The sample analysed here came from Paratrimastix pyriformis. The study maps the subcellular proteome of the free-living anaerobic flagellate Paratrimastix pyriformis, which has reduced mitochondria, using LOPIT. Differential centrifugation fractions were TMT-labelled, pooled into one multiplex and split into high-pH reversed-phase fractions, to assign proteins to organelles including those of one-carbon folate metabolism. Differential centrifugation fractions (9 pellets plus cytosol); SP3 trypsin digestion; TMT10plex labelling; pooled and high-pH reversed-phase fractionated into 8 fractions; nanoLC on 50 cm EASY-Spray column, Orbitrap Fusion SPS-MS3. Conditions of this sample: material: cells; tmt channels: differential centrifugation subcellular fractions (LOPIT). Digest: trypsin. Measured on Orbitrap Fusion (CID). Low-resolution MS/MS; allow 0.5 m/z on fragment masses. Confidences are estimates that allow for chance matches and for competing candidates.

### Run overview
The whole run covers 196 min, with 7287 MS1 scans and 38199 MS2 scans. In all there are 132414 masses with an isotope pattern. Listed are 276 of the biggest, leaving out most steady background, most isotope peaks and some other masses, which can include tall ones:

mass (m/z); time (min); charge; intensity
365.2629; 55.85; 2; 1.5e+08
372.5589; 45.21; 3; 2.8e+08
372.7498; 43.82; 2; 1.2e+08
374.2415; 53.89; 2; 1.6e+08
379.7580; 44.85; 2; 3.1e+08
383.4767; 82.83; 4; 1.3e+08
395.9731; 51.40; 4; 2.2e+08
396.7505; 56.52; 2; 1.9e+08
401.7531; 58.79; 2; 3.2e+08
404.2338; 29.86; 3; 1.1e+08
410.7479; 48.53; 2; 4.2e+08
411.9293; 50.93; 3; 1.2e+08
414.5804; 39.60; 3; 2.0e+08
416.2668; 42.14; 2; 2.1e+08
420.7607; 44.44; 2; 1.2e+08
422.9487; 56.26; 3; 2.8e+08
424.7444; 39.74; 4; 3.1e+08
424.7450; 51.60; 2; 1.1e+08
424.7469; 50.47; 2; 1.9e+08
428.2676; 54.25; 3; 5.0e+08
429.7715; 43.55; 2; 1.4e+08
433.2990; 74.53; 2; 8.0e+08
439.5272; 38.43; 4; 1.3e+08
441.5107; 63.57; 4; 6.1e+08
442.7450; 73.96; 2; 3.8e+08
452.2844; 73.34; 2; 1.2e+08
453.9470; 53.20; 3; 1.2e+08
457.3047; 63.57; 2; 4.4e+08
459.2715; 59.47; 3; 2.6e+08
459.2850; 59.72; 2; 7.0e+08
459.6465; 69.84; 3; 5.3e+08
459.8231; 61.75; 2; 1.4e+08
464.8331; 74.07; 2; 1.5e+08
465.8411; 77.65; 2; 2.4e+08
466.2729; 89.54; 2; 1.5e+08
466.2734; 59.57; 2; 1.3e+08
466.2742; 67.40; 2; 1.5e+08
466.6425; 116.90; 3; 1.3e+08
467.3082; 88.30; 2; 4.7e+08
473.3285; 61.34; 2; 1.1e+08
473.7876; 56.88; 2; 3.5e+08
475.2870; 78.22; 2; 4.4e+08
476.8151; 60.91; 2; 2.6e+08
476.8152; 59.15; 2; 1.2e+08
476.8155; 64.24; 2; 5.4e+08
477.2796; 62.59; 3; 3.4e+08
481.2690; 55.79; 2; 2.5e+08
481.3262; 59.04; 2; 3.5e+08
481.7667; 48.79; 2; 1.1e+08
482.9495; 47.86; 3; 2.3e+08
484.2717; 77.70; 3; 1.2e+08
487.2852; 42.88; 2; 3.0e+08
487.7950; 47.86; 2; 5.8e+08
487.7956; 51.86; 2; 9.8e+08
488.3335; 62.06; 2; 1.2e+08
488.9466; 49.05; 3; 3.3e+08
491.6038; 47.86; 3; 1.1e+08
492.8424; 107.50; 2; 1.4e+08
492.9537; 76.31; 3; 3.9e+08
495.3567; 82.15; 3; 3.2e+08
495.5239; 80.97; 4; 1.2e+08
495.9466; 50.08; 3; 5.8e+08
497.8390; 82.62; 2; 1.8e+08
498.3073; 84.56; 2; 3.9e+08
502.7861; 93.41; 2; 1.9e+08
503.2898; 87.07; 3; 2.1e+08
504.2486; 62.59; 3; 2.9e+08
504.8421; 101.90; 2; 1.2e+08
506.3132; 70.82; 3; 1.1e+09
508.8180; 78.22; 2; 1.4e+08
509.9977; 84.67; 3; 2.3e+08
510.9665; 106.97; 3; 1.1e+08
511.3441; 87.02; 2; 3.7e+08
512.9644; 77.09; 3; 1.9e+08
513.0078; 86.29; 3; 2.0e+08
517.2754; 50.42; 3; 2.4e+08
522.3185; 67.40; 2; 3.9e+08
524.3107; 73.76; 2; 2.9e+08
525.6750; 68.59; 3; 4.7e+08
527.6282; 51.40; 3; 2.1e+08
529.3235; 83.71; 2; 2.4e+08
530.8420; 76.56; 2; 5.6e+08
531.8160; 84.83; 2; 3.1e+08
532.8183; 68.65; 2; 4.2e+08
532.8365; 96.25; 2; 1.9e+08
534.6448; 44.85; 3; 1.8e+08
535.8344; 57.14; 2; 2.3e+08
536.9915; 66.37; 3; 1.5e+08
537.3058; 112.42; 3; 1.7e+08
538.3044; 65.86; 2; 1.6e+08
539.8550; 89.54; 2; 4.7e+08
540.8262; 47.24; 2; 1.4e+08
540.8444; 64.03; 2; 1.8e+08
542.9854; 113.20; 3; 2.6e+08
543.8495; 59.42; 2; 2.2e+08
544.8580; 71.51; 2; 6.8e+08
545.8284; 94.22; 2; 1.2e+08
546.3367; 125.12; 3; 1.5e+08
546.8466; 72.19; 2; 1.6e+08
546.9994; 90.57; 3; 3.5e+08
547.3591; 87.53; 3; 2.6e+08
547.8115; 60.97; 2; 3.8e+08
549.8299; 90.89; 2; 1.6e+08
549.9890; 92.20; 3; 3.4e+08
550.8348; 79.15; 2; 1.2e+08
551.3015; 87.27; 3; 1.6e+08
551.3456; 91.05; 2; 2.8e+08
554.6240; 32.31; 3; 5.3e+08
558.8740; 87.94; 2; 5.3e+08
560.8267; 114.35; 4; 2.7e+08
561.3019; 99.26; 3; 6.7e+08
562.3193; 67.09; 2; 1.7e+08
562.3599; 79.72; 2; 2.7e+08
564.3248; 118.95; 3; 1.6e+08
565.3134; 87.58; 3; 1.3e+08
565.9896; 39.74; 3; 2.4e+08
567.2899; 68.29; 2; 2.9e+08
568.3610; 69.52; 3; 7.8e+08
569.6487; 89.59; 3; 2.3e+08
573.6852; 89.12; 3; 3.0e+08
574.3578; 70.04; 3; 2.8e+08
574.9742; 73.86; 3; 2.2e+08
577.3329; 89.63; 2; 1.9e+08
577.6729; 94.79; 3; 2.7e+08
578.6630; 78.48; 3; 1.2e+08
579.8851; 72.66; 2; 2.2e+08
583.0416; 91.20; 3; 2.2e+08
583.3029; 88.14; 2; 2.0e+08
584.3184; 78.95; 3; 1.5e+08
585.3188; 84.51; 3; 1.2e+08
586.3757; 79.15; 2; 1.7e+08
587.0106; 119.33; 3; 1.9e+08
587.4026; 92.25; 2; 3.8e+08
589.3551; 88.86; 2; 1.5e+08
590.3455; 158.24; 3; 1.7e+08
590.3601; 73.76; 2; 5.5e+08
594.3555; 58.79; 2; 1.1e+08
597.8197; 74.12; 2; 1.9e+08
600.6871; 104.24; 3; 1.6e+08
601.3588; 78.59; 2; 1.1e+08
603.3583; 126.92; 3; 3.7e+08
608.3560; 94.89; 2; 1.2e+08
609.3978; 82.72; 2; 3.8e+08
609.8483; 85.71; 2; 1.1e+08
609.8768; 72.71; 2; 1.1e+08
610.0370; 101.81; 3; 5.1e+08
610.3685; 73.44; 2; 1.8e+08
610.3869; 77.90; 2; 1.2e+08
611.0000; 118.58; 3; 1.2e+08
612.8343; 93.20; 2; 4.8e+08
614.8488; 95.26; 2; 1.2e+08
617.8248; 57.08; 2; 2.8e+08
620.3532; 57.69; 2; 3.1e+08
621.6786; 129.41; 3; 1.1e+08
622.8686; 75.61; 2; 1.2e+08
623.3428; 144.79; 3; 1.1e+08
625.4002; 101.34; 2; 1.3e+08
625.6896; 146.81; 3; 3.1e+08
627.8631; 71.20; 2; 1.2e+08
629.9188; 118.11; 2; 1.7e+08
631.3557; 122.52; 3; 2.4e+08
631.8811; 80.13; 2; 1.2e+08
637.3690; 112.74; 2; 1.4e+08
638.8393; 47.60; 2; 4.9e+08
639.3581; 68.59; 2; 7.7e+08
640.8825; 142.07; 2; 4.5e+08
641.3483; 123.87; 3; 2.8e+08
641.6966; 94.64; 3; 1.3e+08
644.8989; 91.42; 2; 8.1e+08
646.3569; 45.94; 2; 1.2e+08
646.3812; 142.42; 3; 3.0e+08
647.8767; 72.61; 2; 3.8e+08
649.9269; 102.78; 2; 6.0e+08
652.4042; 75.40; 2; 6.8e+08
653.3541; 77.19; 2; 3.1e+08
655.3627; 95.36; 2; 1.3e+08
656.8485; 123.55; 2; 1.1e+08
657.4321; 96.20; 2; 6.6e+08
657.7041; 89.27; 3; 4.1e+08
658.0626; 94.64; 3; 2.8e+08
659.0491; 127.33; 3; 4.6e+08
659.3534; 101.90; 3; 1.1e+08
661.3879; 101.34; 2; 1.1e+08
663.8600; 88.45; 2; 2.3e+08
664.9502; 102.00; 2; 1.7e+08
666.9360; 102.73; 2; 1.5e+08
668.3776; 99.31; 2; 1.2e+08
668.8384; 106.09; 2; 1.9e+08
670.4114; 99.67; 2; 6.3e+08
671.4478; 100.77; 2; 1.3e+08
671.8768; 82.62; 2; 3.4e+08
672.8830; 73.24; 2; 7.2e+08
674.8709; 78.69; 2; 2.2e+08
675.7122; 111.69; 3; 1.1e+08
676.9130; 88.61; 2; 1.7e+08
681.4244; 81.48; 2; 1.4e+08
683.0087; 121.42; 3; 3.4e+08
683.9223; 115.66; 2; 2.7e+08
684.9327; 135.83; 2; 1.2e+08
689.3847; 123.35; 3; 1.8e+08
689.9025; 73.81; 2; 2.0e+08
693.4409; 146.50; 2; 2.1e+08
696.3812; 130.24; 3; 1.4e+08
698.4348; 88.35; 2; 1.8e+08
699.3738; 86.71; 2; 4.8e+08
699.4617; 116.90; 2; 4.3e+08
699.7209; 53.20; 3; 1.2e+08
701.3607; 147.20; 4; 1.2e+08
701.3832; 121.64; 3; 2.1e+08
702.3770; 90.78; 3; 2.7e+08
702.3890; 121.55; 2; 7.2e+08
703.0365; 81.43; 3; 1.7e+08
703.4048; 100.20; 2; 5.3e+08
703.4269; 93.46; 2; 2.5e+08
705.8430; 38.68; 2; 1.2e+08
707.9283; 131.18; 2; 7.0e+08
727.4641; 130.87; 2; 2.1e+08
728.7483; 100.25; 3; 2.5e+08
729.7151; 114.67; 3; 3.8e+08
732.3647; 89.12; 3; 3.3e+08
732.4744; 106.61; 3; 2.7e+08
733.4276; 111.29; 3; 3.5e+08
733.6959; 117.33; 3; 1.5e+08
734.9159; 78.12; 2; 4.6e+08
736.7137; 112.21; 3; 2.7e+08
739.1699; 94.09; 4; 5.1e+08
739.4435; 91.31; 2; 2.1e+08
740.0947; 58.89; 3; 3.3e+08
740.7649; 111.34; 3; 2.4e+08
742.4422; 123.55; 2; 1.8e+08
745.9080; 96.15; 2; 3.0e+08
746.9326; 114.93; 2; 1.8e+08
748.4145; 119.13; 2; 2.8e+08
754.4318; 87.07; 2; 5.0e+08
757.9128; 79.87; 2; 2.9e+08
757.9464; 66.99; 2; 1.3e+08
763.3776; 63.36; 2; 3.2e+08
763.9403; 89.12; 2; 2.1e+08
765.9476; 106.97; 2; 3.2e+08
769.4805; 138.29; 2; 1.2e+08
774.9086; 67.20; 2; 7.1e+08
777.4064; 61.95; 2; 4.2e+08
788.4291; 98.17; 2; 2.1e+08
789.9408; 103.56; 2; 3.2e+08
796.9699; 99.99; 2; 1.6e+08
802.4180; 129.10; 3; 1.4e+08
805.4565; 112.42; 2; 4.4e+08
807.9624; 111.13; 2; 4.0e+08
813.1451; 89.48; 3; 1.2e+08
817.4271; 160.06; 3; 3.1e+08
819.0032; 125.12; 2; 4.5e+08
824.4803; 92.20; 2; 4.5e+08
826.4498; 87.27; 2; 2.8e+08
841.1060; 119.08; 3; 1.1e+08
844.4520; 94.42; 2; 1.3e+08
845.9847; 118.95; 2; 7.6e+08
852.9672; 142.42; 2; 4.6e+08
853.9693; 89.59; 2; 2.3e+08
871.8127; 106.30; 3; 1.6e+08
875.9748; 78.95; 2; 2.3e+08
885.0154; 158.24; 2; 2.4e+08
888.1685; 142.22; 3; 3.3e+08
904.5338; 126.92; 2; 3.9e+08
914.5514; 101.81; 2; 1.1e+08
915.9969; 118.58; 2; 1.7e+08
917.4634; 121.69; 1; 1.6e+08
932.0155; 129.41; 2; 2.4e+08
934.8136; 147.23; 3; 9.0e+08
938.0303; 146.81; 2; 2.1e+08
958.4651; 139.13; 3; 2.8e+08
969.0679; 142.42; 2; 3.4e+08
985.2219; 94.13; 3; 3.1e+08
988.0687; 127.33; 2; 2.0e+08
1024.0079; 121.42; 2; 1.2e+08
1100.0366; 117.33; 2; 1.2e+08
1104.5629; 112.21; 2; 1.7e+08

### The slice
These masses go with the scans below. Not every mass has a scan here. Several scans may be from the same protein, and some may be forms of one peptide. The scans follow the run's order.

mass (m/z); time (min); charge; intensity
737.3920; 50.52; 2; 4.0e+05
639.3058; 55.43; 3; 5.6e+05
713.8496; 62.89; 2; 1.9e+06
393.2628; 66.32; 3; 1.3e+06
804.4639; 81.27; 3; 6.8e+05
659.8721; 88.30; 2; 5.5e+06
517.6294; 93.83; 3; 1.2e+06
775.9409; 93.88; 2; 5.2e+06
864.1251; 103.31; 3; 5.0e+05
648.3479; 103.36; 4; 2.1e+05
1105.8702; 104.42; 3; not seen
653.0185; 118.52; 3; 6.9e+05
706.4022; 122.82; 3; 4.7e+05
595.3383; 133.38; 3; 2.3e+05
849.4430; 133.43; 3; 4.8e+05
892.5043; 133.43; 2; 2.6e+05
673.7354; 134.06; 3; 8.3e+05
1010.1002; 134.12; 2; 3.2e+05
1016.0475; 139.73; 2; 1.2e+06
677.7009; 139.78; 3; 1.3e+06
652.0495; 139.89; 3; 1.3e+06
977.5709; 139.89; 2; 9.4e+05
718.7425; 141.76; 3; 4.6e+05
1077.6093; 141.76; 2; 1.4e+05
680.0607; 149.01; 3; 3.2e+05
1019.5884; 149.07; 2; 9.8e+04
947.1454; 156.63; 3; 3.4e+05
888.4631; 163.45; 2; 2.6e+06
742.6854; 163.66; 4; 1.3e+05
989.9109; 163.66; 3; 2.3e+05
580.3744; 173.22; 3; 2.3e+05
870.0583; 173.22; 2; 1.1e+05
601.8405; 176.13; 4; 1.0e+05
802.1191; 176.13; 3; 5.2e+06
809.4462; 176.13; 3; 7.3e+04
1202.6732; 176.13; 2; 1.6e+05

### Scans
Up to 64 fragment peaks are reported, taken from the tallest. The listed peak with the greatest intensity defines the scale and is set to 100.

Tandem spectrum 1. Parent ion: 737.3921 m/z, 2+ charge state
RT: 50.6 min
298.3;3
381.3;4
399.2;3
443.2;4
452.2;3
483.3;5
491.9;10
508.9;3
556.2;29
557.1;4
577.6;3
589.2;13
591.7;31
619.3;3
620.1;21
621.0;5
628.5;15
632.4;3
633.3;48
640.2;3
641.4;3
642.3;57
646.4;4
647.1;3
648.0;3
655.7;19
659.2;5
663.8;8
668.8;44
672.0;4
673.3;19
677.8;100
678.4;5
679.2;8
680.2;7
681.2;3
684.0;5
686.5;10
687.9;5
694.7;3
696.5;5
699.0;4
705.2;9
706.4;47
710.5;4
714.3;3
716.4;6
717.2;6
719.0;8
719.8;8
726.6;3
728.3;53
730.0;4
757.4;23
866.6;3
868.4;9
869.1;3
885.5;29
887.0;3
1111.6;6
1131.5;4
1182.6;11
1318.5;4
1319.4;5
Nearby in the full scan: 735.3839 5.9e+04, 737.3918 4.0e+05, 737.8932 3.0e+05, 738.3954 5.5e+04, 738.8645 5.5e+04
Candidates:
#1 [TMT6plex]-IREEQPEATAT (confidence 99%)
Protein: RNA-binding protein Y14 (PAPYR_4003, A0ABQ8UN98)
Annotation: b10^2+ (677.8), b9^2+ (642.3), prec-H2O^2+ (728.3), b10-H2O^2+ (668.8), b8^2+ (591.7), b7^2+ (556.2), b5 (885.5), b4 (757.4), b3 (628.5), y6 (589.2), b8 (1182.6), b6^2+ (491.9), b5-NH3 (868.4), b7 (1111.6), y10 (1131.5)

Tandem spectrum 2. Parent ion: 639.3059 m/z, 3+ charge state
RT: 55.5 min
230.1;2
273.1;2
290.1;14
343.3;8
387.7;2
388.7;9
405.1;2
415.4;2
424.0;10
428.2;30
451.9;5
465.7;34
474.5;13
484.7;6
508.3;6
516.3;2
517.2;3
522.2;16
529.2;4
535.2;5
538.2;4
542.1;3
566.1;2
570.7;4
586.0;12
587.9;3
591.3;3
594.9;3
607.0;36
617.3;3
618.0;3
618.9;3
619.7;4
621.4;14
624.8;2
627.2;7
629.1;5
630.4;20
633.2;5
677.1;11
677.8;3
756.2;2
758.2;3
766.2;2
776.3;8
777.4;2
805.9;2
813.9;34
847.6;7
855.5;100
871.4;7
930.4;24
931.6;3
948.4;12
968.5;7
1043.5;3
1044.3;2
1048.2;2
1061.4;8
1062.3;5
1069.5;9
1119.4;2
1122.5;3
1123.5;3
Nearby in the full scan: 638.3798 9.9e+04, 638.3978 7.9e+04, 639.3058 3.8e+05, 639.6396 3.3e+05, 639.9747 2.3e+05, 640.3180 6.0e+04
Candidates:
#1 [TMT6plex]-TGEC[Carbamidomethyl]VATLPESHDDR (confidence 99%)
Protein: U3 small nucleolar RNA-associated protein 13 (PAPYR_5919, A0ABQ8UGI1)
Annotation: y7 (855.5), b7-H2O^2+ (465.7), b13^2+ (813.9), y7^2+ (428.2), b7-H2O (930.4), b8-H2O^2+ (522.2), y2 (290.1), b7^2+ (474.5), b7 (948.4), b4 (677.1), b5^2+ (388.7), y9 (1069.5), b5 (776.3), b6 (847.6), b14^2+ (871.4), y8 (968.5), b3 (517.2), b7-H2O 13C (931.6), y4 (542.1), y3 (405.1), b5 13C (777.4)

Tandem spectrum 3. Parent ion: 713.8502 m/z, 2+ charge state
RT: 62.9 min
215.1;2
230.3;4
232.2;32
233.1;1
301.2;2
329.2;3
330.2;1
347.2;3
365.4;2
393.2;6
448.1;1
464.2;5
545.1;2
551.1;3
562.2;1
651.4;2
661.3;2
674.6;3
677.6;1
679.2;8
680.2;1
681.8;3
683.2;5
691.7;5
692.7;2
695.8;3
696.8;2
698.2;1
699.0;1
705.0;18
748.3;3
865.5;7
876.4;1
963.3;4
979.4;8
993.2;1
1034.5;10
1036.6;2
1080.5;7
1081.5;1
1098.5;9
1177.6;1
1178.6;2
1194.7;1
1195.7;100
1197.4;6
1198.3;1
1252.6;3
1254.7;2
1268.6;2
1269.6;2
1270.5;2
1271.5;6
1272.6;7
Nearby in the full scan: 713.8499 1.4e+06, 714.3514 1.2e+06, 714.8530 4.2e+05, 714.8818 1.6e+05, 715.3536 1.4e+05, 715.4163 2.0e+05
Candidates:
#1 [TMT6plex]-YASQWNTN[Deamidated]GR (confidence 99%)
Protein: U3 small nucleolar RNA-associated protein 13 (PAPYR_5919, A0ABQ8UGI1)
Annotation: b8 (1195.7), y2 (232.2), prec-H2O^2+ (705.0), y9 (1034.5), b6 (979.4), b4 (679.2), b5 (865.5), b7 (1080.5), b1 (393.2), b2 (464.2), y8 (963.3), y3 (347.2), b9 (1252.6), y3-H2O (329.2), y6 (748.3), b8-NH3 (1178.6), b7 13C (1081.5), b4 13C (680.2)

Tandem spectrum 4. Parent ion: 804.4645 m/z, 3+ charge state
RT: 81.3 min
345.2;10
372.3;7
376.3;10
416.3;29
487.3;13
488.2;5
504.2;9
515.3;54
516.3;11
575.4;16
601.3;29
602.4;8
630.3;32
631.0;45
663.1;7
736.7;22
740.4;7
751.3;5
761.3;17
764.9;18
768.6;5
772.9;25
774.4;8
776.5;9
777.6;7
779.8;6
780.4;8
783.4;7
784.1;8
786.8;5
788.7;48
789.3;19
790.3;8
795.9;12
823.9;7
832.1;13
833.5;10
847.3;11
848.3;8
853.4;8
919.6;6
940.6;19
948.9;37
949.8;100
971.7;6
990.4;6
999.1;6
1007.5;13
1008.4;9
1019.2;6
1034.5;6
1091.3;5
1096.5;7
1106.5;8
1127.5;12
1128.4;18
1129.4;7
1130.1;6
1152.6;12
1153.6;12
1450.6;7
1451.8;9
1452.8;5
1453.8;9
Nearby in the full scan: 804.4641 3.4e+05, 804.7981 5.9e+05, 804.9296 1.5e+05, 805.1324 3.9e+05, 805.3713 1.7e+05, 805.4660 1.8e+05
Candidates:
#1 [TMT6plex]-DAVPQLSPDTK[TMT6plex]PEAGAK[TMT6plex] (confidence 98%)
Protein: 26S proteasome regulatory subunit 6B (PAPYR_3139, A0ABQ8UPX1)
Annotation: b3 (515.3), y14^2+ (948.9), y8^2+ (630.3), b2 (416.3), y10^2+ (736.7), b7 (940.6), y4 (575.4), a3 or y3-NH3 (487.3), b9 (1152.6), b3 13C (516.3), b1 (345.2), y1 (376.3), y3 (504.2), y11^2+ (780.4), b5 (740.4), y6-H2O (783.4)

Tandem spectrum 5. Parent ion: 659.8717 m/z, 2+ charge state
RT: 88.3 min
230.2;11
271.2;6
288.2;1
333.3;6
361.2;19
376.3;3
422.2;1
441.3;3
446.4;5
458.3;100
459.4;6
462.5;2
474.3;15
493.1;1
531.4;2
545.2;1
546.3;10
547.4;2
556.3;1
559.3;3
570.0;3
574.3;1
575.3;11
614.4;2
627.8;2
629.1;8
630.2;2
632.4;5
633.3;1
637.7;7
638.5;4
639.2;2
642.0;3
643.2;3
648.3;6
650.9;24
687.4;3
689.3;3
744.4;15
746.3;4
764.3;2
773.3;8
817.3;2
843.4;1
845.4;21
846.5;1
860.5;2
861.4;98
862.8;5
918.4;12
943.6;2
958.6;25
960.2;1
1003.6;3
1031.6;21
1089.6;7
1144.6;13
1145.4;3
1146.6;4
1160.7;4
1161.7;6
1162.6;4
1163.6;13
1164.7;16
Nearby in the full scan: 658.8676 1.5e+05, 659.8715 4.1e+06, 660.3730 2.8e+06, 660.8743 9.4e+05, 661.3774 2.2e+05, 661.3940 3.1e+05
Candidates:
#1 [TMT6plex]-MLTGGGDGIIR (confidence 99%)
Protein: U3 small nucleolar RNA-associated protein 13 (PAPYR_5919, A0ABQ8UGI1)
Annotation: y4 (458.3), b7 (861.4), y10 (958.6), prec-H2O^2+ (650.9), y9 (845.4), b9 (1031.6), b1 (361.2), y8 (744.4), b2 (474.3), b10 (1144.6), b8 (918.4), b3 (575.3), a1 (333.3), y2-NH3 (271.2), y4 13C (459.4), b4 (632.4), b6 (746.3), y4-NH3 (441.3), b5 (689.3), y7 (687.4), a9 (1003.6), b4-H2O (614.4), y2 (288.2), b7-H2O (843.4), y9 13C (846.5), b4 13C (633.3)

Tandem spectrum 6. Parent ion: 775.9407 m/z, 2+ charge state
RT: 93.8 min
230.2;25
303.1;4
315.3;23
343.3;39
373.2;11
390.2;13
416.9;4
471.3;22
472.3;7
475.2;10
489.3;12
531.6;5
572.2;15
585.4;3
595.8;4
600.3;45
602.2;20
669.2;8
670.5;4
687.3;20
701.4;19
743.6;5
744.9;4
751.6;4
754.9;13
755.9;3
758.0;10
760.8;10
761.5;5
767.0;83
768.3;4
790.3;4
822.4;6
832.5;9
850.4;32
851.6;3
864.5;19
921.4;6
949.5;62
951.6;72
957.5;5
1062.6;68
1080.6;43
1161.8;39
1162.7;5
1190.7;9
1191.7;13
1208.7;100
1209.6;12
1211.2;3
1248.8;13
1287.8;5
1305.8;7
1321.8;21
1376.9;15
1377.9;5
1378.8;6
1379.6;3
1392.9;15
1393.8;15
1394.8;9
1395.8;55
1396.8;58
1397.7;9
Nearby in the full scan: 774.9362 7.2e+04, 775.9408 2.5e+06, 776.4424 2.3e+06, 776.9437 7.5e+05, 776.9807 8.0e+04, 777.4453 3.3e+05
Candidates:
#1 [TMT6plex]-IQESYVLVSGAR (confidence 99%)
Protein: U3 small nucleolar RNA-associated protein 13 (PAPYR_5919, A0ABQ8UGI1)
Annotation: y11 (1208.7), prec-H2O^2+ (767.0), y9 (951.6), b7 (1062.6), b6 (949.5), b3 (600.3), y10 (1080.6), b8 (1161.8), b1 (343.3), b5 (850.4), a1 (315.3), b2 (471.3), y6 (602.2), b4 (687.3), y8 (864.5), y7 (701.4), b9 (1248.8), y4 (390.2), y11-NH3 (1191.7), y5 (489.3), y11 13C (1209.6), y4-NH3 (373.2), b5-H2O (832.5), b4-H2O (669.2), b10 (1305.8), a5 (822.4), b8 13C (1162.7), b10-H2O (1287.8), y3 (303.1), y6-NH3 (585.4)

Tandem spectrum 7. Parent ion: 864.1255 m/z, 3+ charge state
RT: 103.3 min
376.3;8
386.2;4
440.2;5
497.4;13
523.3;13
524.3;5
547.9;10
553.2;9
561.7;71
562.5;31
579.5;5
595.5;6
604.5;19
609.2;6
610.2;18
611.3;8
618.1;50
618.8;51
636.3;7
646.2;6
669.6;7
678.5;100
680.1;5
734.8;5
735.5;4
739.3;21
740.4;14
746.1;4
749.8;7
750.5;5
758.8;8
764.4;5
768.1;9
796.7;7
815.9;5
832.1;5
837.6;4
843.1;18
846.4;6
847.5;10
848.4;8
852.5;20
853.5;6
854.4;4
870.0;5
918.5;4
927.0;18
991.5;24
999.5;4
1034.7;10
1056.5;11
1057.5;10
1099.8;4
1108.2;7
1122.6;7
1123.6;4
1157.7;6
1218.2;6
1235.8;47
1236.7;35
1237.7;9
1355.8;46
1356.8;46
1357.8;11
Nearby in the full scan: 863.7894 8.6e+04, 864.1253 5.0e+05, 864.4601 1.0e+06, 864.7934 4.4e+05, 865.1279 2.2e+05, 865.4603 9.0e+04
Candidates:
#1 [TMT6plex]-GVHIQDNEIPTTGFLESM[Oxidation]K[TMT6plex] (confidence 99%)
Protein: Glycolipid transfer protein (PAPYR_5931, A0ABQ8UIY4)
Annotation: y10^2+ (678.5), b8^2+ (561.7), b9^2+ (618.8), b9 (1235.8), y10 (1355.8), y10 13C (1356.8), b9 13C (1236.7), y4 (739.3), y5 (852.5), b15^2+ (927.0), y3 (610.2), b7^2+ (497.4), y2 or b3 (523.3), y7 (1056.5), y16^2+ or b17^2+ (1034.7), y13-H2O^2+ (847.5), b12^2+ (768.1), y1 (376.3), y3 13C (611.3), b18^2+ (1108.2), b4 (636.3), b8 (1122.6), y8 (1157.7), y5 13C (853.5), b6^2+ (440.2), b5 (764.4), y8^2+ (579.5), b14^2+ (870.0), b8 13C (1123.6), y6 (999.5), b2 (386.2)

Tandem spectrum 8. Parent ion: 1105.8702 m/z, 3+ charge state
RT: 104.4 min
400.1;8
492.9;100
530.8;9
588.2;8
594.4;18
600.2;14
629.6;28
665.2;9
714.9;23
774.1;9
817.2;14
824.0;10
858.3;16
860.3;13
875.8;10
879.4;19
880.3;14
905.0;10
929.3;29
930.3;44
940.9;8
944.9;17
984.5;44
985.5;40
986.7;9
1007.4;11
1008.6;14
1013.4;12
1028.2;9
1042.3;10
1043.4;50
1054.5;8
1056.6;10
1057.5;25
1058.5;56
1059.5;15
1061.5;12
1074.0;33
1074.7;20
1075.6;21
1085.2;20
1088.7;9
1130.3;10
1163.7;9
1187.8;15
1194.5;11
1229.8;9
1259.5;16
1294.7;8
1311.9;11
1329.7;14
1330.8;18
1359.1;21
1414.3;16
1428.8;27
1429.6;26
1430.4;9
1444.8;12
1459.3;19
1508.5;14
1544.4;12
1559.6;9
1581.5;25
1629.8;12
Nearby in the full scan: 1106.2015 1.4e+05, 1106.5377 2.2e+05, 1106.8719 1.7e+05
Candidates:
#1 [TMT6plex]-AVAEEEAEEAAVMQAEAEEDPEEK[TMT6plex]PR (confidence 99%)
Protein: U3 small nucleolar RNA-associated protein 13 (PAPYR_5919, A0ABQ8UGI1)
Annotation: y6^2+ (492.9), b8 (1058.5), y6 (984.5), b7 (929.3), y3 (629.6), y10 or b12 (1428.8), y10^2+ or b12^2+ (714.9), y22^2+ (1359.1), y14^2+ or b16^2+ (944.9), b6 (858.3), b8 13C (1059.5), b11 (1329.7), b4 (600.2), y25^2+ (1508.5), y19^2+ (1194.5), b13 (1559.6), y20^2+ (1229.8), b2 (400.1)

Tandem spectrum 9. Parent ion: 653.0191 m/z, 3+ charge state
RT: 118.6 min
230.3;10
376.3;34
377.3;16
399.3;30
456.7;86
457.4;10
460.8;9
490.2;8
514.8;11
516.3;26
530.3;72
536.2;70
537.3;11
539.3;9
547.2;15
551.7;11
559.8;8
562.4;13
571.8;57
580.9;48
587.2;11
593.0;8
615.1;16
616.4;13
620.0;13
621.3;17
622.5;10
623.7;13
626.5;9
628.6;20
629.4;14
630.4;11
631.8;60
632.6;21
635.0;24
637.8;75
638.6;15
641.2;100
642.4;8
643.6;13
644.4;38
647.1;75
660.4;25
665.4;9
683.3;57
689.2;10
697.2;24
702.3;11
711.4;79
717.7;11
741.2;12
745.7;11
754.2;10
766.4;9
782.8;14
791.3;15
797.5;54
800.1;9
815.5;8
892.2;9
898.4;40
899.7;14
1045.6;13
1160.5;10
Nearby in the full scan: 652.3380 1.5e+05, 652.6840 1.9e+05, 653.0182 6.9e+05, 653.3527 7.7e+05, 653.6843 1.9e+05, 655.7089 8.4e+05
Candidates:
#1 [TMT6plex]-FLGLHDFTNFC[Carbamidomethyl]K[TMT6plex] (confidence 99%)
Protein: tRNA pseudouridylate synthase (PAPYR_3748, A0ABQ8ULG0)
Annotation: b6^2+ (456.7), b10^2+ (711.4), b9^2+ (637.8), prec-H2O^3+ (647.1), b7^2+ (530.3), y2 (536.2), y3 (683.3), b8-H2O^2+ or y7-H2O^2+ (571.8), b5 or y4 (797.5), y7^2+ or b8^2+ (580.9), y5 (898.4), y1 (376.3), b5^2+ or y4^2+ (399.3), b4 (660.4), b3 (547.2), b11^2+ or y11^2+ (791.3), y6 (1045.6), b10-H2O^2+ (702.3), y2 13C (537.3), y7 or b8 (1160.5), y3-H2O (665.4), b2 (490.2)

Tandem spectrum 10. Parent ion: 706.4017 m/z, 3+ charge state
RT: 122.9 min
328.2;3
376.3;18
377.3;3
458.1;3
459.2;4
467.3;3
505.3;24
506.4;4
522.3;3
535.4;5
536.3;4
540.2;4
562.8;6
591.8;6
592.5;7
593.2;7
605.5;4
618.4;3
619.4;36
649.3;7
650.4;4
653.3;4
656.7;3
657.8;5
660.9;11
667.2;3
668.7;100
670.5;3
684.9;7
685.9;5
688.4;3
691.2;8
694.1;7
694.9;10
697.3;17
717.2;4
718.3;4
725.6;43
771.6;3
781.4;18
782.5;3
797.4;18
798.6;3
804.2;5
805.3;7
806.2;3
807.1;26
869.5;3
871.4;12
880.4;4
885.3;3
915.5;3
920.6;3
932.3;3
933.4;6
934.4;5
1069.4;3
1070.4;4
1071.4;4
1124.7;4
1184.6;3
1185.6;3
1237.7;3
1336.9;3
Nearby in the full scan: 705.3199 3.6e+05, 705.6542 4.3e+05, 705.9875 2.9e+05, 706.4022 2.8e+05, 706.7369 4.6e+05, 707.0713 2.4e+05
Candidates:
#1 [TMT6plex]-GATPGLAPDDLVLYEK[TMT6plex] (confidence 99%)
Protein: 26S proteasome regulatory subunit 6B (PAPYR_3139, A0ABQ8UPX1)
Annotation: b12^2+ (668.7), b13^2+ (725.6), b11^2+ (619.4), b14^2+ (807.1), y2 (505.3), y1 (376.3), y4 (781.4), b7 (797.4), b15^2+ or y14-H2O^2+ (871.4), y9^2+ (660.9), b10^2+ (562.8), b10 (1124.7), b3 (459.2), y2 13C (506.4), y1 13C (377.3), b7 13C (798.6), b11 (1237.7), y4 13C (782.5)

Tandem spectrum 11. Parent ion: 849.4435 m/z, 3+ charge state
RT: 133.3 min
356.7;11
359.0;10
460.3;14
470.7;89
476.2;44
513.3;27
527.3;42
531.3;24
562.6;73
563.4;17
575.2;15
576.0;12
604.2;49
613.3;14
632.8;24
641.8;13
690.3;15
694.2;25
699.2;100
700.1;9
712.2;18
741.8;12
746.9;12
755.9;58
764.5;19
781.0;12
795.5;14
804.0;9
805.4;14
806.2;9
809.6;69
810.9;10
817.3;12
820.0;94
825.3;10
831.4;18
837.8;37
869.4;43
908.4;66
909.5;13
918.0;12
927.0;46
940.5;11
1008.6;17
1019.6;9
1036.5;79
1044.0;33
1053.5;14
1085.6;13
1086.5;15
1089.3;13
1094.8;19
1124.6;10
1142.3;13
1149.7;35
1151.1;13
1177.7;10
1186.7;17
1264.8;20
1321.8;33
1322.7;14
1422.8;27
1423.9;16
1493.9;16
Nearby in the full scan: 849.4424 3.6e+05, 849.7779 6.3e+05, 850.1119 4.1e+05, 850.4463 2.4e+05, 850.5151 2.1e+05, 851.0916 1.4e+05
Candidates:
#1 [TMT6plex]-MDVHIDIATGDLQVDYATLAR (confidence 99%)
Protein: Glycoprotein 25l (PAPYR_1553, A0ABQ8UWD0)
Annotation: b11^2+ (699.2), b13^2+ (820.0), b6^2+ (470.7), y9 (1036.5), y7 (809.6), y8 (908.4), b12^2+ (755.9), b15^2+ (927.0), b2 (476.2), b14^2+ (869.4), b7^2+ (527.3), y10 (1149.7), y12 (1321.8), b17^2+ (1044.0), y13 (1422.8), y5-H2O (513.3), y6 or b4-H2O (694.2), y11^2+ or b10-H2O^2+ (632.8), y5 (531.3), y11 (1264.8), b18^2+ (1094.8), y13^2+ or b4 (712.2), b16^2+ (1008.6), b20^2+ (1186.7), y13 13C (1423.9), y14 (1493.9), b3 or y10^2+ (575.2), b7 (1053.5), b9^2+ (613.3), y12 13C (1322.7), y4 (460.3), b19-H2O^2+ (1142.3), b10^2+ (641.8), b19^2+ (1151.1), y8 13C (909.5), y17^2+ or b15-H2O^2+ (918.0), b4^2+ (356.7), b6 (940.5), b20-H2O^2+ (1177.7), b13-H2O^2+ (810.9), b8 (1124.6), y9-NH3 (1019.6), y15^2+ (804.0)

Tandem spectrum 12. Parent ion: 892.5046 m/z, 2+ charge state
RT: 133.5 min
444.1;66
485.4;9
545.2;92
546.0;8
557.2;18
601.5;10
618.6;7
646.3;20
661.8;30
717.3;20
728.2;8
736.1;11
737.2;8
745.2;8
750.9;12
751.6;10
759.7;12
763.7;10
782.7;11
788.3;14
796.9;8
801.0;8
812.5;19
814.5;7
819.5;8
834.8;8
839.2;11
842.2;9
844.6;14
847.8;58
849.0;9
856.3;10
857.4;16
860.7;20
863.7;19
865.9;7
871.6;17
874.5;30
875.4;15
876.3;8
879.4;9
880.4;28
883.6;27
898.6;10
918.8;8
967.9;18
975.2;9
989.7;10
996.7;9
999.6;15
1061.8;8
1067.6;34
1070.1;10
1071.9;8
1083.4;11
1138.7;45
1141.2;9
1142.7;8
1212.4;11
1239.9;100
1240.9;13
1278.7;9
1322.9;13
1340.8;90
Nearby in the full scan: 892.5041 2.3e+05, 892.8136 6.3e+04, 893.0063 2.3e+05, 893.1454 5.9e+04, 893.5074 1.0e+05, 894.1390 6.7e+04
Candidates:
#1 [TMT6plex]-QLPLTTLAATTPEGAA (confidence 90%)
Protein: U3 small nucleolar RNA-associated protein 13 (PAPYR_5919, A0ABQ8UGI1)
Annotation: b10 (1239.9), y6 (545.2), b11 (1340.8), y5 (444.1), b9 (1138.7), b8 (1067.6), b6 (883.6), y7 (646.3), y8 (717.3), y9 (788.3), b10 13C (1240.9), b7 (996.7)

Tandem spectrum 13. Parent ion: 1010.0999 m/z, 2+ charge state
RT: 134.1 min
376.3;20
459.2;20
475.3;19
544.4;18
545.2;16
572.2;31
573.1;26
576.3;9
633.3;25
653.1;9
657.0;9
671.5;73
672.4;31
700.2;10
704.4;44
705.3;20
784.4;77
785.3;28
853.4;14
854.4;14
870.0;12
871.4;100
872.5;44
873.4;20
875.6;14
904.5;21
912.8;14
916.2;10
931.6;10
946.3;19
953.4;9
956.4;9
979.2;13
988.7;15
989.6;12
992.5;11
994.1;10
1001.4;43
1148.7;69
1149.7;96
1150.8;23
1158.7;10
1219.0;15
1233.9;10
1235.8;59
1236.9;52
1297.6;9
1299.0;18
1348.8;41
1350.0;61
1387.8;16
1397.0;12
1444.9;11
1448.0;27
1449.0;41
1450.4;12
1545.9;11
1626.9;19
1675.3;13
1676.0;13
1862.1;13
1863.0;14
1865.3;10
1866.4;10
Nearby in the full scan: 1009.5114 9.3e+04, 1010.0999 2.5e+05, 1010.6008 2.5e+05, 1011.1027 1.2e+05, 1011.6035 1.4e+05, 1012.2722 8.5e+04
Candidates:
#1 [TMT6plex]-DGGIVLSPFTVAGTVK[TMT6plex] (confidence 99%)
Protein: Glycoprotein 25l (PAPYR_1553, A0ABQ8UWD0)
Annotation: b7 (871.4), b6 (784.4), b5 (671.5), y9 (1148.7), y10 (1235.8), y10 13C (1236.9), b7 13C (872.5), y5 (704.4), prec-H2O^2+ (1001.4), y11 (1348.8), b4 (572.2), b5 13C (672.4), b6 13C (785.3), y12 (1448.0), y4 (633.3), y7 (904.5), b3 (459.2), y5 13C (705.3), y1 (376.3), y2 (475.3), a4 (544.4), b7-H2O (853.4), y3 (576.3), b11-H2O (1297.6)

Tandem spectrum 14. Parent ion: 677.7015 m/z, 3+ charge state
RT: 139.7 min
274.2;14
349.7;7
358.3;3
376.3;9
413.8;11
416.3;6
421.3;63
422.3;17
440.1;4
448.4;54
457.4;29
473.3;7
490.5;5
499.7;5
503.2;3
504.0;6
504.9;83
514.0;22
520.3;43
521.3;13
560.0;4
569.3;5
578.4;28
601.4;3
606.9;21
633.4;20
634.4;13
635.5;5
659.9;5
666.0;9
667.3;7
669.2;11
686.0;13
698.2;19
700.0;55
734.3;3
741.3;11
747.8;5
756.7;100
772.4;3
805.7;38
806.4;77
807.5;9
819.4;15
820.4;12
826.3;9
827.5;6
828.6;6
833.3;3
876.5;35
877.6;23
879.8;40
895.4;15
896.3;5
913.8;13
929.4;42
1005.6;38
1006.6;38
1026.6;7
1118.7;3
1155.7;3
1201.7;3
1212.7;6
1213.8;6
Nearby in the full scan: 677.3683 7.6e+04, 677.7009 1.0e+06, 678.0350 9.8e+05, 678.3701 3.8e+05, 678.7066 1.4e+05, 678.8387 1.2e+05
Candidates:
#1 [TMT6plex]-GEGPQQSIEGWIVFVR (confidence 99%)
Protein: RNA-binding protein Y14 (PAPYR_4003, A0ABQ8UN98)
Annotation: b12^2+ (756.7), b8-H2O^2+ (504.9), b13^2+ (806.4), y3 (421.3), b11^2+ (700.0), y4 (520.3), b15^2+ (929.4), b14^2+ (879.8), y8 (1005.6), y7 (876.5), b7^2+ (457.4), b9^2+ (578.4), y7 13C (877.6), b8^2+ (514.0), b10^2+ (606.9), y5 (633.4), b5 (698.2), y3 13C (422.3), b7-H2O (895.4), y6 (819.4), y2 (274.2), y4 13C (521.3), b6^2+ (413.8), b6 (826.3), b3 (473.3), y11^2+ (667.3), b8 (1026.6), b2 (416.3), b10 (1212.7), b6 13C (827.5), b9-H2O^2+ (569.3), y9^2+ (560.0), y9 (1118.7), b9 (1155.7)

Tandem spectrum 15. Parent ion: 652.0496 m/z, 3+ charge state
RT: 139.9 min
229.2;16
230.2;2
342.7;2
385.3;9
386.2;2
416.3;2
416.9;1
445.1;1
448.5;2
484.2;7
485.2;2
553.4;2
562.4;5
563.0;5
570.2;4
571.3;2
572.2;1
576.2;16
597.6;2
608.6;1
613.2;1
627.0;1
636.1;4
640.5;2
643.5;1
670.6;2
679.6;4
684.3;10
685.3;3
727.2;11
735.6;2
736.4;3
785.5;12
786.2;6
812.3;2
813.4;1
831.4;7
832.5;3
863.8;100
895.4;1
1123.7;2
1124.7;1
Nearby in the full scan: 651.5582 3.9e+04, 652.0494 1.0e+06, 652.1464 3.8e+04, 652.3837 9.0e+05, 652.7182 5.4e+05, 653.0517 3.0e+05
Candidates:
#1 [TMT6plex]-TNPAAFPTLQSLVRPL (confidence 99%)
Protein: Glycolipid transfer protein (PAPYR_5931, A0ABQ8UIY4)
Annotation: b14^2+ (863.8), y2 (229.2), b13^2+ (785.5), b12-H2O^2+ (727.2), y6 or b5 (684.3), y3 (385.3), y4 (484.2), b6 (831.4), y10^2+ (562.4), b11^2+ (679.6), b6 13C (832.5), y10-H2O^2+ (553.4), y10 (1123.7), y5 (597.6), y3 13C (386.2), y4 13C (485.2), y10 13C (1124.7)

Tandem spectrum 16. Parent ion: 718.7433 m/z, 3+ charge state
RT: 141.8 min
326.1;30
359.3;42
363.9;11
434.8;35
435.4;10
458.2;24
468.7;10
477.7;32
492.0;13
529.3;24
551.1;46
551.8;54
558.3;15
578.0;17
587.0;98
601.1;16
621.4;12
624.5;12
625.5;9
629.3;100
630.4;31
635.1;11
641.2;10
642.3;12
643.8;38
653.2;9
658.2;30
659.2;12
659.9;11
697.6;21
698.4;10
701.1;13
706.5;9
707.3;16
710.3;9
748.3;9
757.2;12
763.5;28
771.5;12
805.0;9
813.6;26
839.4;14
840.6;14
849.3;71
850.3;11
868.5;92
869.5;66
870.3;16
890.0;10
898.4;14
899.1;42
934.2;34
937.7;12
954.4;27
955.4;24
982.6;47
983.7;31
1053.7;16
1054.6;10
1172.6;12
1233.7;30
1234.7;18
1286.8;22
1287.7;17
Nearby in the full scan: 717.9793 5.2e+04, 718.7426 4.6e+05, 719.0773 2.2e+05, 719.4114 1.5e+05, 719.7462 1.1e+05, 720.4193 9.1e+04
Candidates:
#1 [TMT6plex]-VAGTAPLDFANPELAVALR (confidence 99%)
Protein: RING-type domain-containing protein (PAPYR_10767, A0ABQ8UB05)
Annotation: b5 (629.3), b10^2+ (587.0), y8 (868.5), y16^2+ or b15^2+ (849.3), y8 13C (869.5), y9 (982.6), b9^2+ (551.1), y3 (359.3), b11^2+ (643.8), y8^2+ (434.8), b17^2+ (934.2), b5 13C (630.4), y9 13C (983.7), y12^2+ (658.2), y14^2+ (763.5), b8 (954.4), b14^2+ (813.6), y4 (458.2), y5 (529.3), b11 (1286.8), b10-H2O^2+ (578.0), b11 13C (1287.7), y11^2+ (601.1), y10 (1053.7), b4 (558.3), b16^2+ (898.4), b7 (839.4), y9^2+ (492.0), y7 (771.5), b13^2+ (757.2), b10 (1172.6), y6 (642.3), y10 13C (1054.6)

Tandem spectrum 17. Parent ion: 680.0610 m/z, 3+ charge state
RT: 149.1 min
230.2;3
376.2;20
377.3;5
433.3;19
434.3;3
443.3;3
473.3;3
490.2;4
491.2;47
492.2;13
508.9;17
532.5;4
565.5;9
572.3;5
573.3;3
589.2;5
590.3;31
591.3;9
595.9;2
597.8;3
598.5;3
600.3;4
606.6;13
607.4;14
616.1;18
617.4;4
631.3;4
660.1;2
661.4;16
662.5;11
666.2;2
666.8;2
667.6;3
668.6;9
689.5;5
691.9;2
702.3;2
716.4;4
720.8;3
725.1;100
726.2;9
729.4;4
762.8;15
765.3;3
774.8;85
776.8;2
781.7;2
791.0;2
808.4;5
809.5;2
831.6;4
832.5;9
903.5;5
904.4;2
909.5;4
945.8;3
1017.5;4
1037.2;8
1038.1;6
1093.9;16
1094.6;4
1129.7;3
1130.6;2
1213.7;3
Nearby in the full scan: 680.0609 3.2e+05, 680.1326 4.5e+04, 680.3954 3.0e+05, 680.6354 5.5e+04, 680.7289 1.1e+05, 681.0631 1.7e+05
Candidates:
#1 [TMT6plex]-MVIESNLLTFAVDK[TMT6plex] (confidence 99%)
Protein: U3 small nucleolar RNA-associated protein 13 (PAPYR_5919, A0ABQ8UGI1)
Annotation: b11^2+ (725.1), b12^2+ (774.8), y2 (491.2), y3 (590.3), y1 (376.2), b9^2+ (616.1), b7^2+ (508.9), y4 (661.4), y2 13C (492.2), y10^2+ (668.6), b8^2+ (565.5), y3 13C (591.3), b10^2+ (689.5), y5 (808.4), b6 (903.5), y3-H2O (572.3), y1 13C (377.3), y6 (909.5), y2-H2O (473.3), b8 (1129.7), b12-H2O^2+ (765.3), b8 13C (1130.6), y5 13C (809.5), b6 13C (904.4), b4 (702.3)

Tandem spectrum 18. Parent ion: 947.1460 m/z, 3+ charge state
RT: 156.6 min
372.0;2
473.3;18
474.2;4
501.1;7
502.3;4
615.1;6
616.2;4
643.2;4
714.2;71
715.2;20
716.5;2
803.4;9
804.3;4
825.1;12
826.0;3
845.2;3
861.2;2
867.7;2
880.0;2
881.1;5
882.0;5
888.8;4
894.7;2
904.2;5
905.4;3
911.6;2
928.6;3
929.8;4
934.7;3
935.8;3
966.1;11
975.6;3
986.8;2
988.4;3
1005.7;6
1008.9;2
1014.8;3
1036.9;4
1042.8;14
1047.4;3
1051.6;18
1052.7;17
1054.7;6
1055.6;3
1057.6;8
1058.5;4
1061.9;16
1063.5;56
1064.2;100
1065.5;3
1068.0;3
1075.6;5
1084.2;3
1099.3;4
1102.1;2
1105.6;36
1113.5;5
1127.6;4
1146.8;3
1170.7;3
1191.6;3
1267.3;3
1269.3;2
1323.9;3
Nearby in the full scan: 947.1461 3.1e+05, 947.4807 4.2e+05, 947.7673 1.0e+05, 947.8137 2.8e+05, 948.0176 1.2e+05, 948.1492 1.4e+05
Candidates:
#1 [Acetyl]-AEEENVPVPALPEGQSVFTPM[Oxidation]VATLR (confidence 90%)
Protein: Glycolipid transfer protein (PAPYR_5931, A0ABQ8UIY4)
Annotation: b6 (714.2), y20^2+ (1063.5), b6 13C (715.2), y9 (1051.6), y15^2+ (825.1), y7 (803.4), b4 (501.1), b5 (615.1), y7 13C (804.3), b11 (1191.6), b3 (372.0)

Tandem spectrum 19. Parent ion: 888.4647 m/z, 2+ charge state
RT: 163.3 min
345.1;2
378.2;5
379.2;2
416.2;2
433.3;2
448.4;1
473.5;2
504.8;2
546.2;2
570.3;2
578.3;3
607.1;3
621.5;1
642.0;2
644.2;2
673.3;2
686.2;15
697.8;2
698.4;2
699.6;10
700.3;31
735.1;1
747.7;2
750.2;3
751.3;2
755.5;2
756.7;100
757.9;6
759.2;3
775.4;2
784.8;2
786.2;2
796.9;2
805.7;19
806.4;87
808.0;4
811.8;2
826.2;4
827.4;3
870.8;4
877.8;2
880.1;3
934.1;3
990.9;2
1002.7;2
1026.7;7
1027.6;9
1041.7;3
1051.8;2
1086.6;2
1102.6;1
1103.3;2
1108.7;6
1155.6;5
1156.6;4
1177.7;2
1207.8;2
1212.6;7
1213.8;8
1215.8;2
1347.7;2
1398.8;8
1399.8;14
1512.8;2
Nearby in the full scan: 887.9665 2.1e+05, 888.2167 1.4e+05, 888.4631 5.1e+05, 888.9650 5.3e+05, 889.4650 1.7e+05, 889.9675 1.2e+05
Relative to scan 14, the neutral mass is about 255.17 Da lighter. Recurring here: that scan's b2, b6, b8, b9 and b10. Shifted by that mass: scan 14's y5 to 378.2 (y3 here), y8 to 750.2 (y6 here).
Candidates:
#1 [TMT6plex]-GEGPQQSIEGWIVF (confidence 90%)
Protein: RNA-binding protein Y14 (PAPYR_4003, A0ABQ8UN98)
Annotation: b11 (1398.8), b8 (1026.7), b10 (1212.6), b9 (1155.6), y3 (378.2), b9 13C (1156.6), b6 (826.2), y6 (750.2), b4 (570.3), b2 (416.2), y3 13C (379.2)

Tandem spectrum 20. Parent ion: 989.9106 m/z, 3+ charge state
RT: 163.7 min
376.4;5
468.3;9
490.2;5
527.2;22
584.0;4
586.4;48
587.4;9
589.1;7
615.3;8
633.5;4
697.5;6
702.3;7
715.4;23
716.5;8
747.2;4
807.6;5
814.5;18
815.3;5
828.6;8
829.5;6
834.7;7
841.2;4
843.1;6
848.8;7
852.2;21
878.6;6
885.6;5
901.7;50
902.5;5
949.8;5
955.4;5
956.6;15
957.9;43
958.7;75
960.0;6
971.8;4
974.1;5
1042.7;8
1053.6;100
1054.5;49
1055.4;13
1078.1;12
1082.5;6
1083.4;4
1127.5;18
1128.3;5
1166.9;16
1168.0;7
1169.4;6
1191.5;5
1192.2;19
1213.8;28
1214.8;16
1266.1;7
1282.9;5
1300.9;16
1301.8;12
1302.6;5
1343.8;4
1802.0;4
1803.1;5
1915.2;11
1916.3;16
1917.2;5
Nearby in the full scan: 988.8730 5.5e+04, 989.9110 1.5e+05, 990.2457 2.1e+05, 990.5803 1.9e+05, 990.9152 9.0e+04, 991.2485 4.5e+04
Candidates:
#1 [TMT6plex]-LVGTDLQSGLSPSFAVLPAAVEPLK[TMT6plex] (confidence 99%)
Protein: Protein kinase domain-containing protein (PAPYR_3633, A0ABQ8UM37)
Annotation: y8 (1053.6), b16^2+ (901.7), y8 13C (1054.5), y3 (586.4), b17^2+ (957.9), b10 (1213.8), y4 or b5 (715.4), b15^2+ (852.2), b22^2+ (1192.2), y5 (814.5), y20^2+ or b21^2+ (1127.5), b10 13C (1214.8), b11 (1300.9), y9 (1166.9), b17 13C (1916.3), y7 or b7 (956.6), b11 13C (1301.8), b17 (1915.2), y3 13C (587.4), b6 (828.6), y14^2+ (834.7), y9 13C (1168.0), b15-H2O^2+ (843.1), b16 13C (1803.1), b14-H2O^2+ (807.6), b11-H2O (1282.9), y5 13C (815.3), y1 (376.4), y6 (885.6), y9^2+ (584.0), y10^2+ (633.5), b16 (1802.0)

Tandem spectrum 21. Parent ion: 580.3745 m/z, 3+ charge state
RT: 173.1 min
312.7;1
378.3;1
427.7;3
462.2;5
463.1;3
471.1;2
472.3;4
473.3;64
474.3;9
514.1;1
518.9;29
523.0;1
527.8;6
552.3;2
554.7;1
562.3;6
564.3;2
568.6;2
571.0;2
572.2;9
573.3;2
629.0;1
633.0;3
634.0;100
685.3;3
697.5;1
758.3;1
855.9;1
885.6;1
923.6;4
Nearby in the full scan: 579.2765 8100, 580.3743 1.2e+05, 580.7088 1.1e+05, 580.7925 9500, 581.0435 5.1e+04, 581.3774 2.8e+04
Candidates:
#1 [TMT6plex]-DPLSLVSLLVPK[TMT6plex] (confidence 90%)
Protein: Myb-like, SWIRM and MPN domain-containing protein 1 (PAPYR_726, A0ABQ8UV19)
Annotation: b10^2+ (634.0), y2 (473.3), b8-H2O^2+ (518.9), y2 13C (474.3), y3 (572.2), b8^2+ (527.8), b7-H2O^2+ (462.2), b7-H2O (923.6), b6^2+ (427.7), y4 (685.3), y3 13C (573.3)

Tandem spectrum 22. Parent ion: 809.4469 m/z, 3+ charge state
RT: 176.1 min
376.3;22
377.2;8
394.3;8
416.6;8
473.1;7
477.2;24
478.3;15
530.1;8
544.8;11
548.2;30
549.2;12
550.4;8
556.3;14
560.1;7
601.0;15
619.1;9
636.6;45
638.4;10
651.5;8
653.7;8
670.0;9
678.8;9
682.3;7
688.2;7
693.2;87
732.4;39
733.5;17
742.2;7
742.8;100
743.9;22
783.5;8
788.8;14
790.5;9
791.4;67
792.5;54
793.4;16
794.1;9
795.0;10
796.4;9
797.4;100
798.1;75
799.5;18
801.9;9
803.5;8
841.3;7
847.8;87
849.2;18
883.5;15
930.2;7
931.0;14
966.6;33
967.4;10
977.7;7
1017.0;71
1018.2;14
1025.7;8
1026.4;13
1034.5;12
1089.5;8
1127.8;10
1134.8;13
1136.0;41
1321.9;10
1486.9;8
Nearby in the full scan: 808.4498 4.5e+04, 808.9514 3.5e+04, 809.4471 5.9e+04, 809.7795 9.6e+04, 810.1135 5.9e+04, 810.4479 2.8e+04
Candidates:
#1 [TMT6plex]-ENSPAIVFIDEIDAIATK[TMT6plex] + a sodium ion in place of a proton (+21.982 Da) (site open) (confidence 90%)
Protein: 26S proteasome regulatory subunit 6B (PAPYR_3139, A0ABQ8UPX1)
Annotation: b13^2+ (847.8), b17-H2O^2+ (1017.0), y5 (732.4), b16-H2O^2+ (966.6), y3 (548.2), y2 (477.2), y1 (376.3), y5 13C (733.5), b9^2+ (601.0), b14^2+ (883.5), b15-H2O^2+ (931.0), y3 13C (549.2), y17^2+ (1034.5), b12^2+ (790.5), y8 (1089.5), y17-H2O^2+ or b17^2+ (1025.7), y11 (1486.9), prec-H2O^3+ (803.5), y1 13C (377.2), y16^2+ (977.7), b2 (473.1), b3 (560.1), b6 (841.3)

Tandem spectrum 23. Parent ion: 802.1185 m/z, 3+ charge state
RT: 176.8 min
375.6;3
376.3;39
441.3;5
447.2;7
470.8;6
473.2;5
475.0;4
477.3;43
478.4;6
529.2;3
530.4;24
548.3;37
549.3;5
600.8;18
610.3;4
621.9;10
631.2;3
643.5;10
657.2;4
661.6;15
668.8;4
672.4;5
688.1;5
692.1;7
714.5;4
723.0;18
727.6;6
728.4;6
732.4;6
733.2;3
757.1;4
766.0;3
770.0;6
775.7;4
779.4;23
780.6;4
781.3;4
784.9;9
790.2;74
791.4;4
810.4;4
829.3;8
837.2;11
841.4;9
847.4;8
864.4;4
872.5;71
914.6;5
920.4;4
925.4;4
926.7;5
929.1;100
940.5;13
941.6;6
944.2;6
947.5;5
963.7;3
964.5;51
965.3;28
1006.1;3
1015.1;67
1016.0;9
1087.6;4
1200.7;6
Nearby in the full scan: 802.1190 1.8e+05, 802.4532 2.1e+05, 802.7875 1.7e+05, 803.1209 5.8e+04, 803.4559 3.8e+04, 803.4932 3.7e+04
Compared with scan 22, the neutral mass is about 21.99 Da lighter. Recurring here: scan 22's b2, b6, b9^2+, y1, y2, y3 and y5. Shifted by that mass, divided by the ion's charge: scan 22's b12^2+ to 779.4, b13^2+ to 837.2, b14^2+ to 872.5.
Candidates:
#1 [TMT6plex]-ENSPAIVFIDEIDAIATK[TMT6plex] (confidence 99%)
Protein: 26S proteasome regulatory subunit 6B (PAPYR_3139, A0ABQ8UPX1)
Annotation: b15^2+ (929.1), b14^2+ (872.5), b17^2+ (1015.1), b16^2+ (964.5), y2 (477.3), y1 (376.3), y3 (548.3), y3-H2O (530.4), b12^2+ (779.4), b11^2+ (723.0), b9^2+ (600.8), y4 (661.6), b7 (940.5), b13^2+ (837.2), b6 (841.4), y6 (847.4), b9 (1200.7), b7 13C (941.6), y5 (732.4), y2 13C (478.4), y3 13C (549.3), b2 (473.2), b8 (1087.6)

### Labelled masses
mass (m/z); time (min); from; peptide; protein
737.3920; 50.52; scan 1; [TMT6plex]-IREEQPEATAT; RNA-binding protein Y14 (A0ABQ8UN98)
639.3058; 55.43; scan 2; [TMT6plex]-TGEC[Carbamidomethyl]VATLPESHDDR; U3 small nucleolar RNA-associated protein 13 (A0ABQ8UGI1)
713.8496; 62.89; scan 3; [TMT6plex]-YASQWNTN[Deamidated]GR; U3 small nucleolar RNA-associated protein 13 (A0ABQ8UGI1)
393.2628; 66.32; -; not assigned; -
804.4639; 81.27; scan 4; [TMT6plex]-DAVPQLSPDTK[TMT6plex]PEAGAK[TMT6plex]; 26S proteasome regulatory subunit 6B (A0ABQ8UPX1)
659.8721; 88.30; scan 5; [TMT6plex]-MLTGGGDGIIR; U3 small nucleolar RNA-associated protein 13 (A0ABQ8UGI1)
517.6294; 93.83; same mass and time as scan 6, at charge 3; [TMT6plex]-IQESYVLVSGAR; U3 small nucleolar RNA-associated protein 13 (A0ABQ8UGI1)
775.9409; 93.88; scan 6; [TMT6plex]-IQESYVLVSGAR; U3 small nucleolar RNA-associated protein 13 (A0ABQ8UGI1)
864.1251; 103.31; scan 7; [TMT6plex]-GVHIQDNEIPTTGFLESM[Oxidation]K[TMT6plex]; Glycolipid transfer protein (A0ABQ8UIY4)
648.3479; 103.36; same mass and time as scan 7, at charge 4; [TMT6plex]-GVHIQDNEIPTTGFLESM[Oxidation]K[TMT6plex]; Glycolipid transfer protein (A0ABQ8UIY4)
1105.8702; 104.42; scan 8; [TMT6plex]-AVAEEEAEEAAVMQAEAEEDPEEK[TMT6plex]PR; U3 small nucleolar RNA-associated protein 13 (A0ABQ8UGI1)
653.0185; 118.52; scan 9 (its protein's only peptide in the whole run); [TMT6plex]-FLGLHDFTNFC[Carbamidomethyl]K[TMT6plex]; tRNA pseudouridylate synthase (A0ABQ8ULG0) (rests on one peptide)
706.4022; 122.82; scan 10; [TMT6plex]-GATPGLAPDDLVLYEK[TMT6plex]; 26S proteasome regulatory subunit 6B (A0ABQ8UPX1)
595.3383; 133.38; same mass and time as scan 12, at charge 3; [TMT6plex]-QLPLTTLAATTPEGAA; U3 small nucleolar RNA-associated protein 13 (A0ABQ8UGI1)
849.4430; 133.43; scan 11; [TMT6plex]-MDVHIDIATGDLQVDYATLAR; Glycoprotein 25l (A0ABQ8UWD0)
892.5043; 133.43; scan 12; [TMT6plex]-QLPLTTLAATTPEGAA; U3 small nucleolar RNA-associated protein 13 (A0ABQ8UGI1)
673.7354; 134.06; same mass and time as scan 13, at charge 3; [TMT6plex]-DGGIVLSPFTVAGTVK[TMT6plex]; Glycoprotein 25l (A0ABQ8UWD0)
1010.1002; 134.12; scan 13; [TMT6plex]-DGGIVLSPFTVAGTVK[TMT6plex]; Glycoprotein 25l (A0ABQ8UWD0)
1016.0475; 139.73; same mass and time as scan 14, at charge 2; [TMT6plex]-GEGPQQSIEGWIVFVR; RNA-binding protein Y14 (A0ABQ8UN98)
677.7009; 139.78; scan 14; [TMT6plex]-GEGPQQSIEGWIVFVR; RNA-binding protein Y14 (A0ABQ8UN98)
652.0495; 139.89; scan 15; [TMT6plex]-TNPAAFPTLQSLVRPL; Glycolipid transfer protein (A0ABQ8UIY4)
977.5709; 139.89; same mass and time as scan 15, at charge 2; [TMT6plex]-TNPAAFPTLQSLVRPL; Glycolipid transfer protein (A0ABQ8UIY4)
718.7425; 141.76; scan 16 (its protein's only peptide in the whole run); [TMT6plex]-VAGTAPLDFANPELAVALR; RING-type domain-containing protein (A0ABQ8UB05) (rests on one peptide)
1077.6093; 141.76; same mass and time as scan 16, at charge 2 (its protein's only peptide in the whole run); [TMT6plex]-VAGTAPLDFANPELAVALR; RING-type domain-containing protein (A0ABQ8UB05) (rests on one peptide)
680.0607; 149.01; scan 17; [TMT6plex]-MVIESNLLTFAVDK[TMT6plex]; U3 small nucleolar RNA-associated protein 13 (A0ABQ8UGI1)
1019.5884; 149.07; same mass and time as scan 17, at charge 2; [TMT6plex]-MVIESNLLTFAVDK[TMT6plex]; U3 small nucleolar RNA-associated protein 13 (A0ABQ8UGI1)
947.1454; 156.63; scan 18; [Acetyl]-AEEENVPVPALPEGQSVFTPM[Oxidation]VATLR; Glycolipid transfer protein (A0ABQ8UIY4)
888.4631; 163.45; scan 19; [TMT6plex]-GEGPQQSIEGWIVF; RNA-binding protein Y14 (A0ABQ8UN98)
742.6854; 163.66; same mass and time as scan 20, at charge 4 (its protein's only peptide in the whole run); [TMT6plex]-LVGTDLQSGLSPSFAVLPAAVEPLK[TMT6plex]; Protein kinase domain-containing protein (A0ABQ8UM37) (rests on one peptide)
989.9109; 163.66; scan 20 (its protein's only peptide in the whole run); [TMT6plex]-LVGTDLQSGLSPSFAVLPAAVEPLK[TMT6plex]; Protein kinase domain-containing protein (A0ABQ8UM37) (rests on one peptide)
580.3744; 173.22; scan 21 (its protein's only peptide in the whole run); [TMT6plex]-DPLSLVSLLVPK[TMT6plex]; Myb-like, SWIRM and MPN domain-containing protein 1 (A0ABQ8UV19) (rests on one peptide)
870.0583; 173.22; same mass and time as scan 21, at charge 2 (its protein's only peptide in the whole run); [TMT6plex]-DPLSLVSLLVPK[TMT6plex]; Myb-like, SWIRM and MPN domain-containing protein 1 (A0ABQ8UV19) (rests on one peptide)
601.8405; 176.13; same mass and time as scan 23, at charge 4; [TMT6plex]-ENSPAIVFIDEIDAIATK[TMT6plex]; 26S proteasome regulatory subunit 6B (A0ABQ8UPX1)
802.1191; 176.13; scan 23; [TMT6plex]-ENSPAIVFIDEIDAIATK[TMT6plex]; 26S proteasome regulatory subunit 6B (A0ABQ8UPX1)
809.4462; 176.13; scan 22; [TMT6plex]-ENSPAIVFIDEIDAIATK[TMT6plex] with a sodium ion in place of a proton (+21.982 Da); the site is not settled; 26S proteasome regulatory subunit 6B (A0ABQ8UPX1)
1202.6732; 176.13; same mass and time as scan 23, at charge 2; [TMT6plex]-ENSPAIVFIDEIDAIATK[TMT6plex]; 26S proteasome regulatory subunit 6B (A0ABQ8UPX1)

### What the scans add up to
- Scans 1, 14 and 19: 3 peptides of RNA-binding protein Y14 (PAPYR_4003, A0ABQ8UN98). These scans cover residues 41-56 and 159-169 of its 171 residues.
- Scans 2, 3, 5, 6, 8, 12 and 17: 7 peptides of U3 small nucleolar RNA-associated protein 13 (PAPYR_5919, A0ABQ8UGI1). These scans cover residues 294-305, 500-515, 717-731, 744-754, 882-891, 976-989 and 1118-1143 of its 1188 residues.
- Scans 4, 10, 22 and 23: 3 peptides of 26S proteasome regulatory subunit 6B (PAPYR_3139, A0ABQ8UPX1). These scans cover residues 1220-1236, 1927-1942 and 2155-2172 of its 2317 residues.
- Scans 7, 15 and 18: 3 peptides of Glycolipid transfer protein (PAPYR_5931, A0ABQ8UIY4). These scans cover residues 2-46 and 80-95 of its 346 residues.
- Scans 11 and 13: 2 peptides of Glycoprotein 25l (PAPYR_1553, A0ABQ8UWD0). These scans cover residues 51-66 and 109-129 of its 207 residues.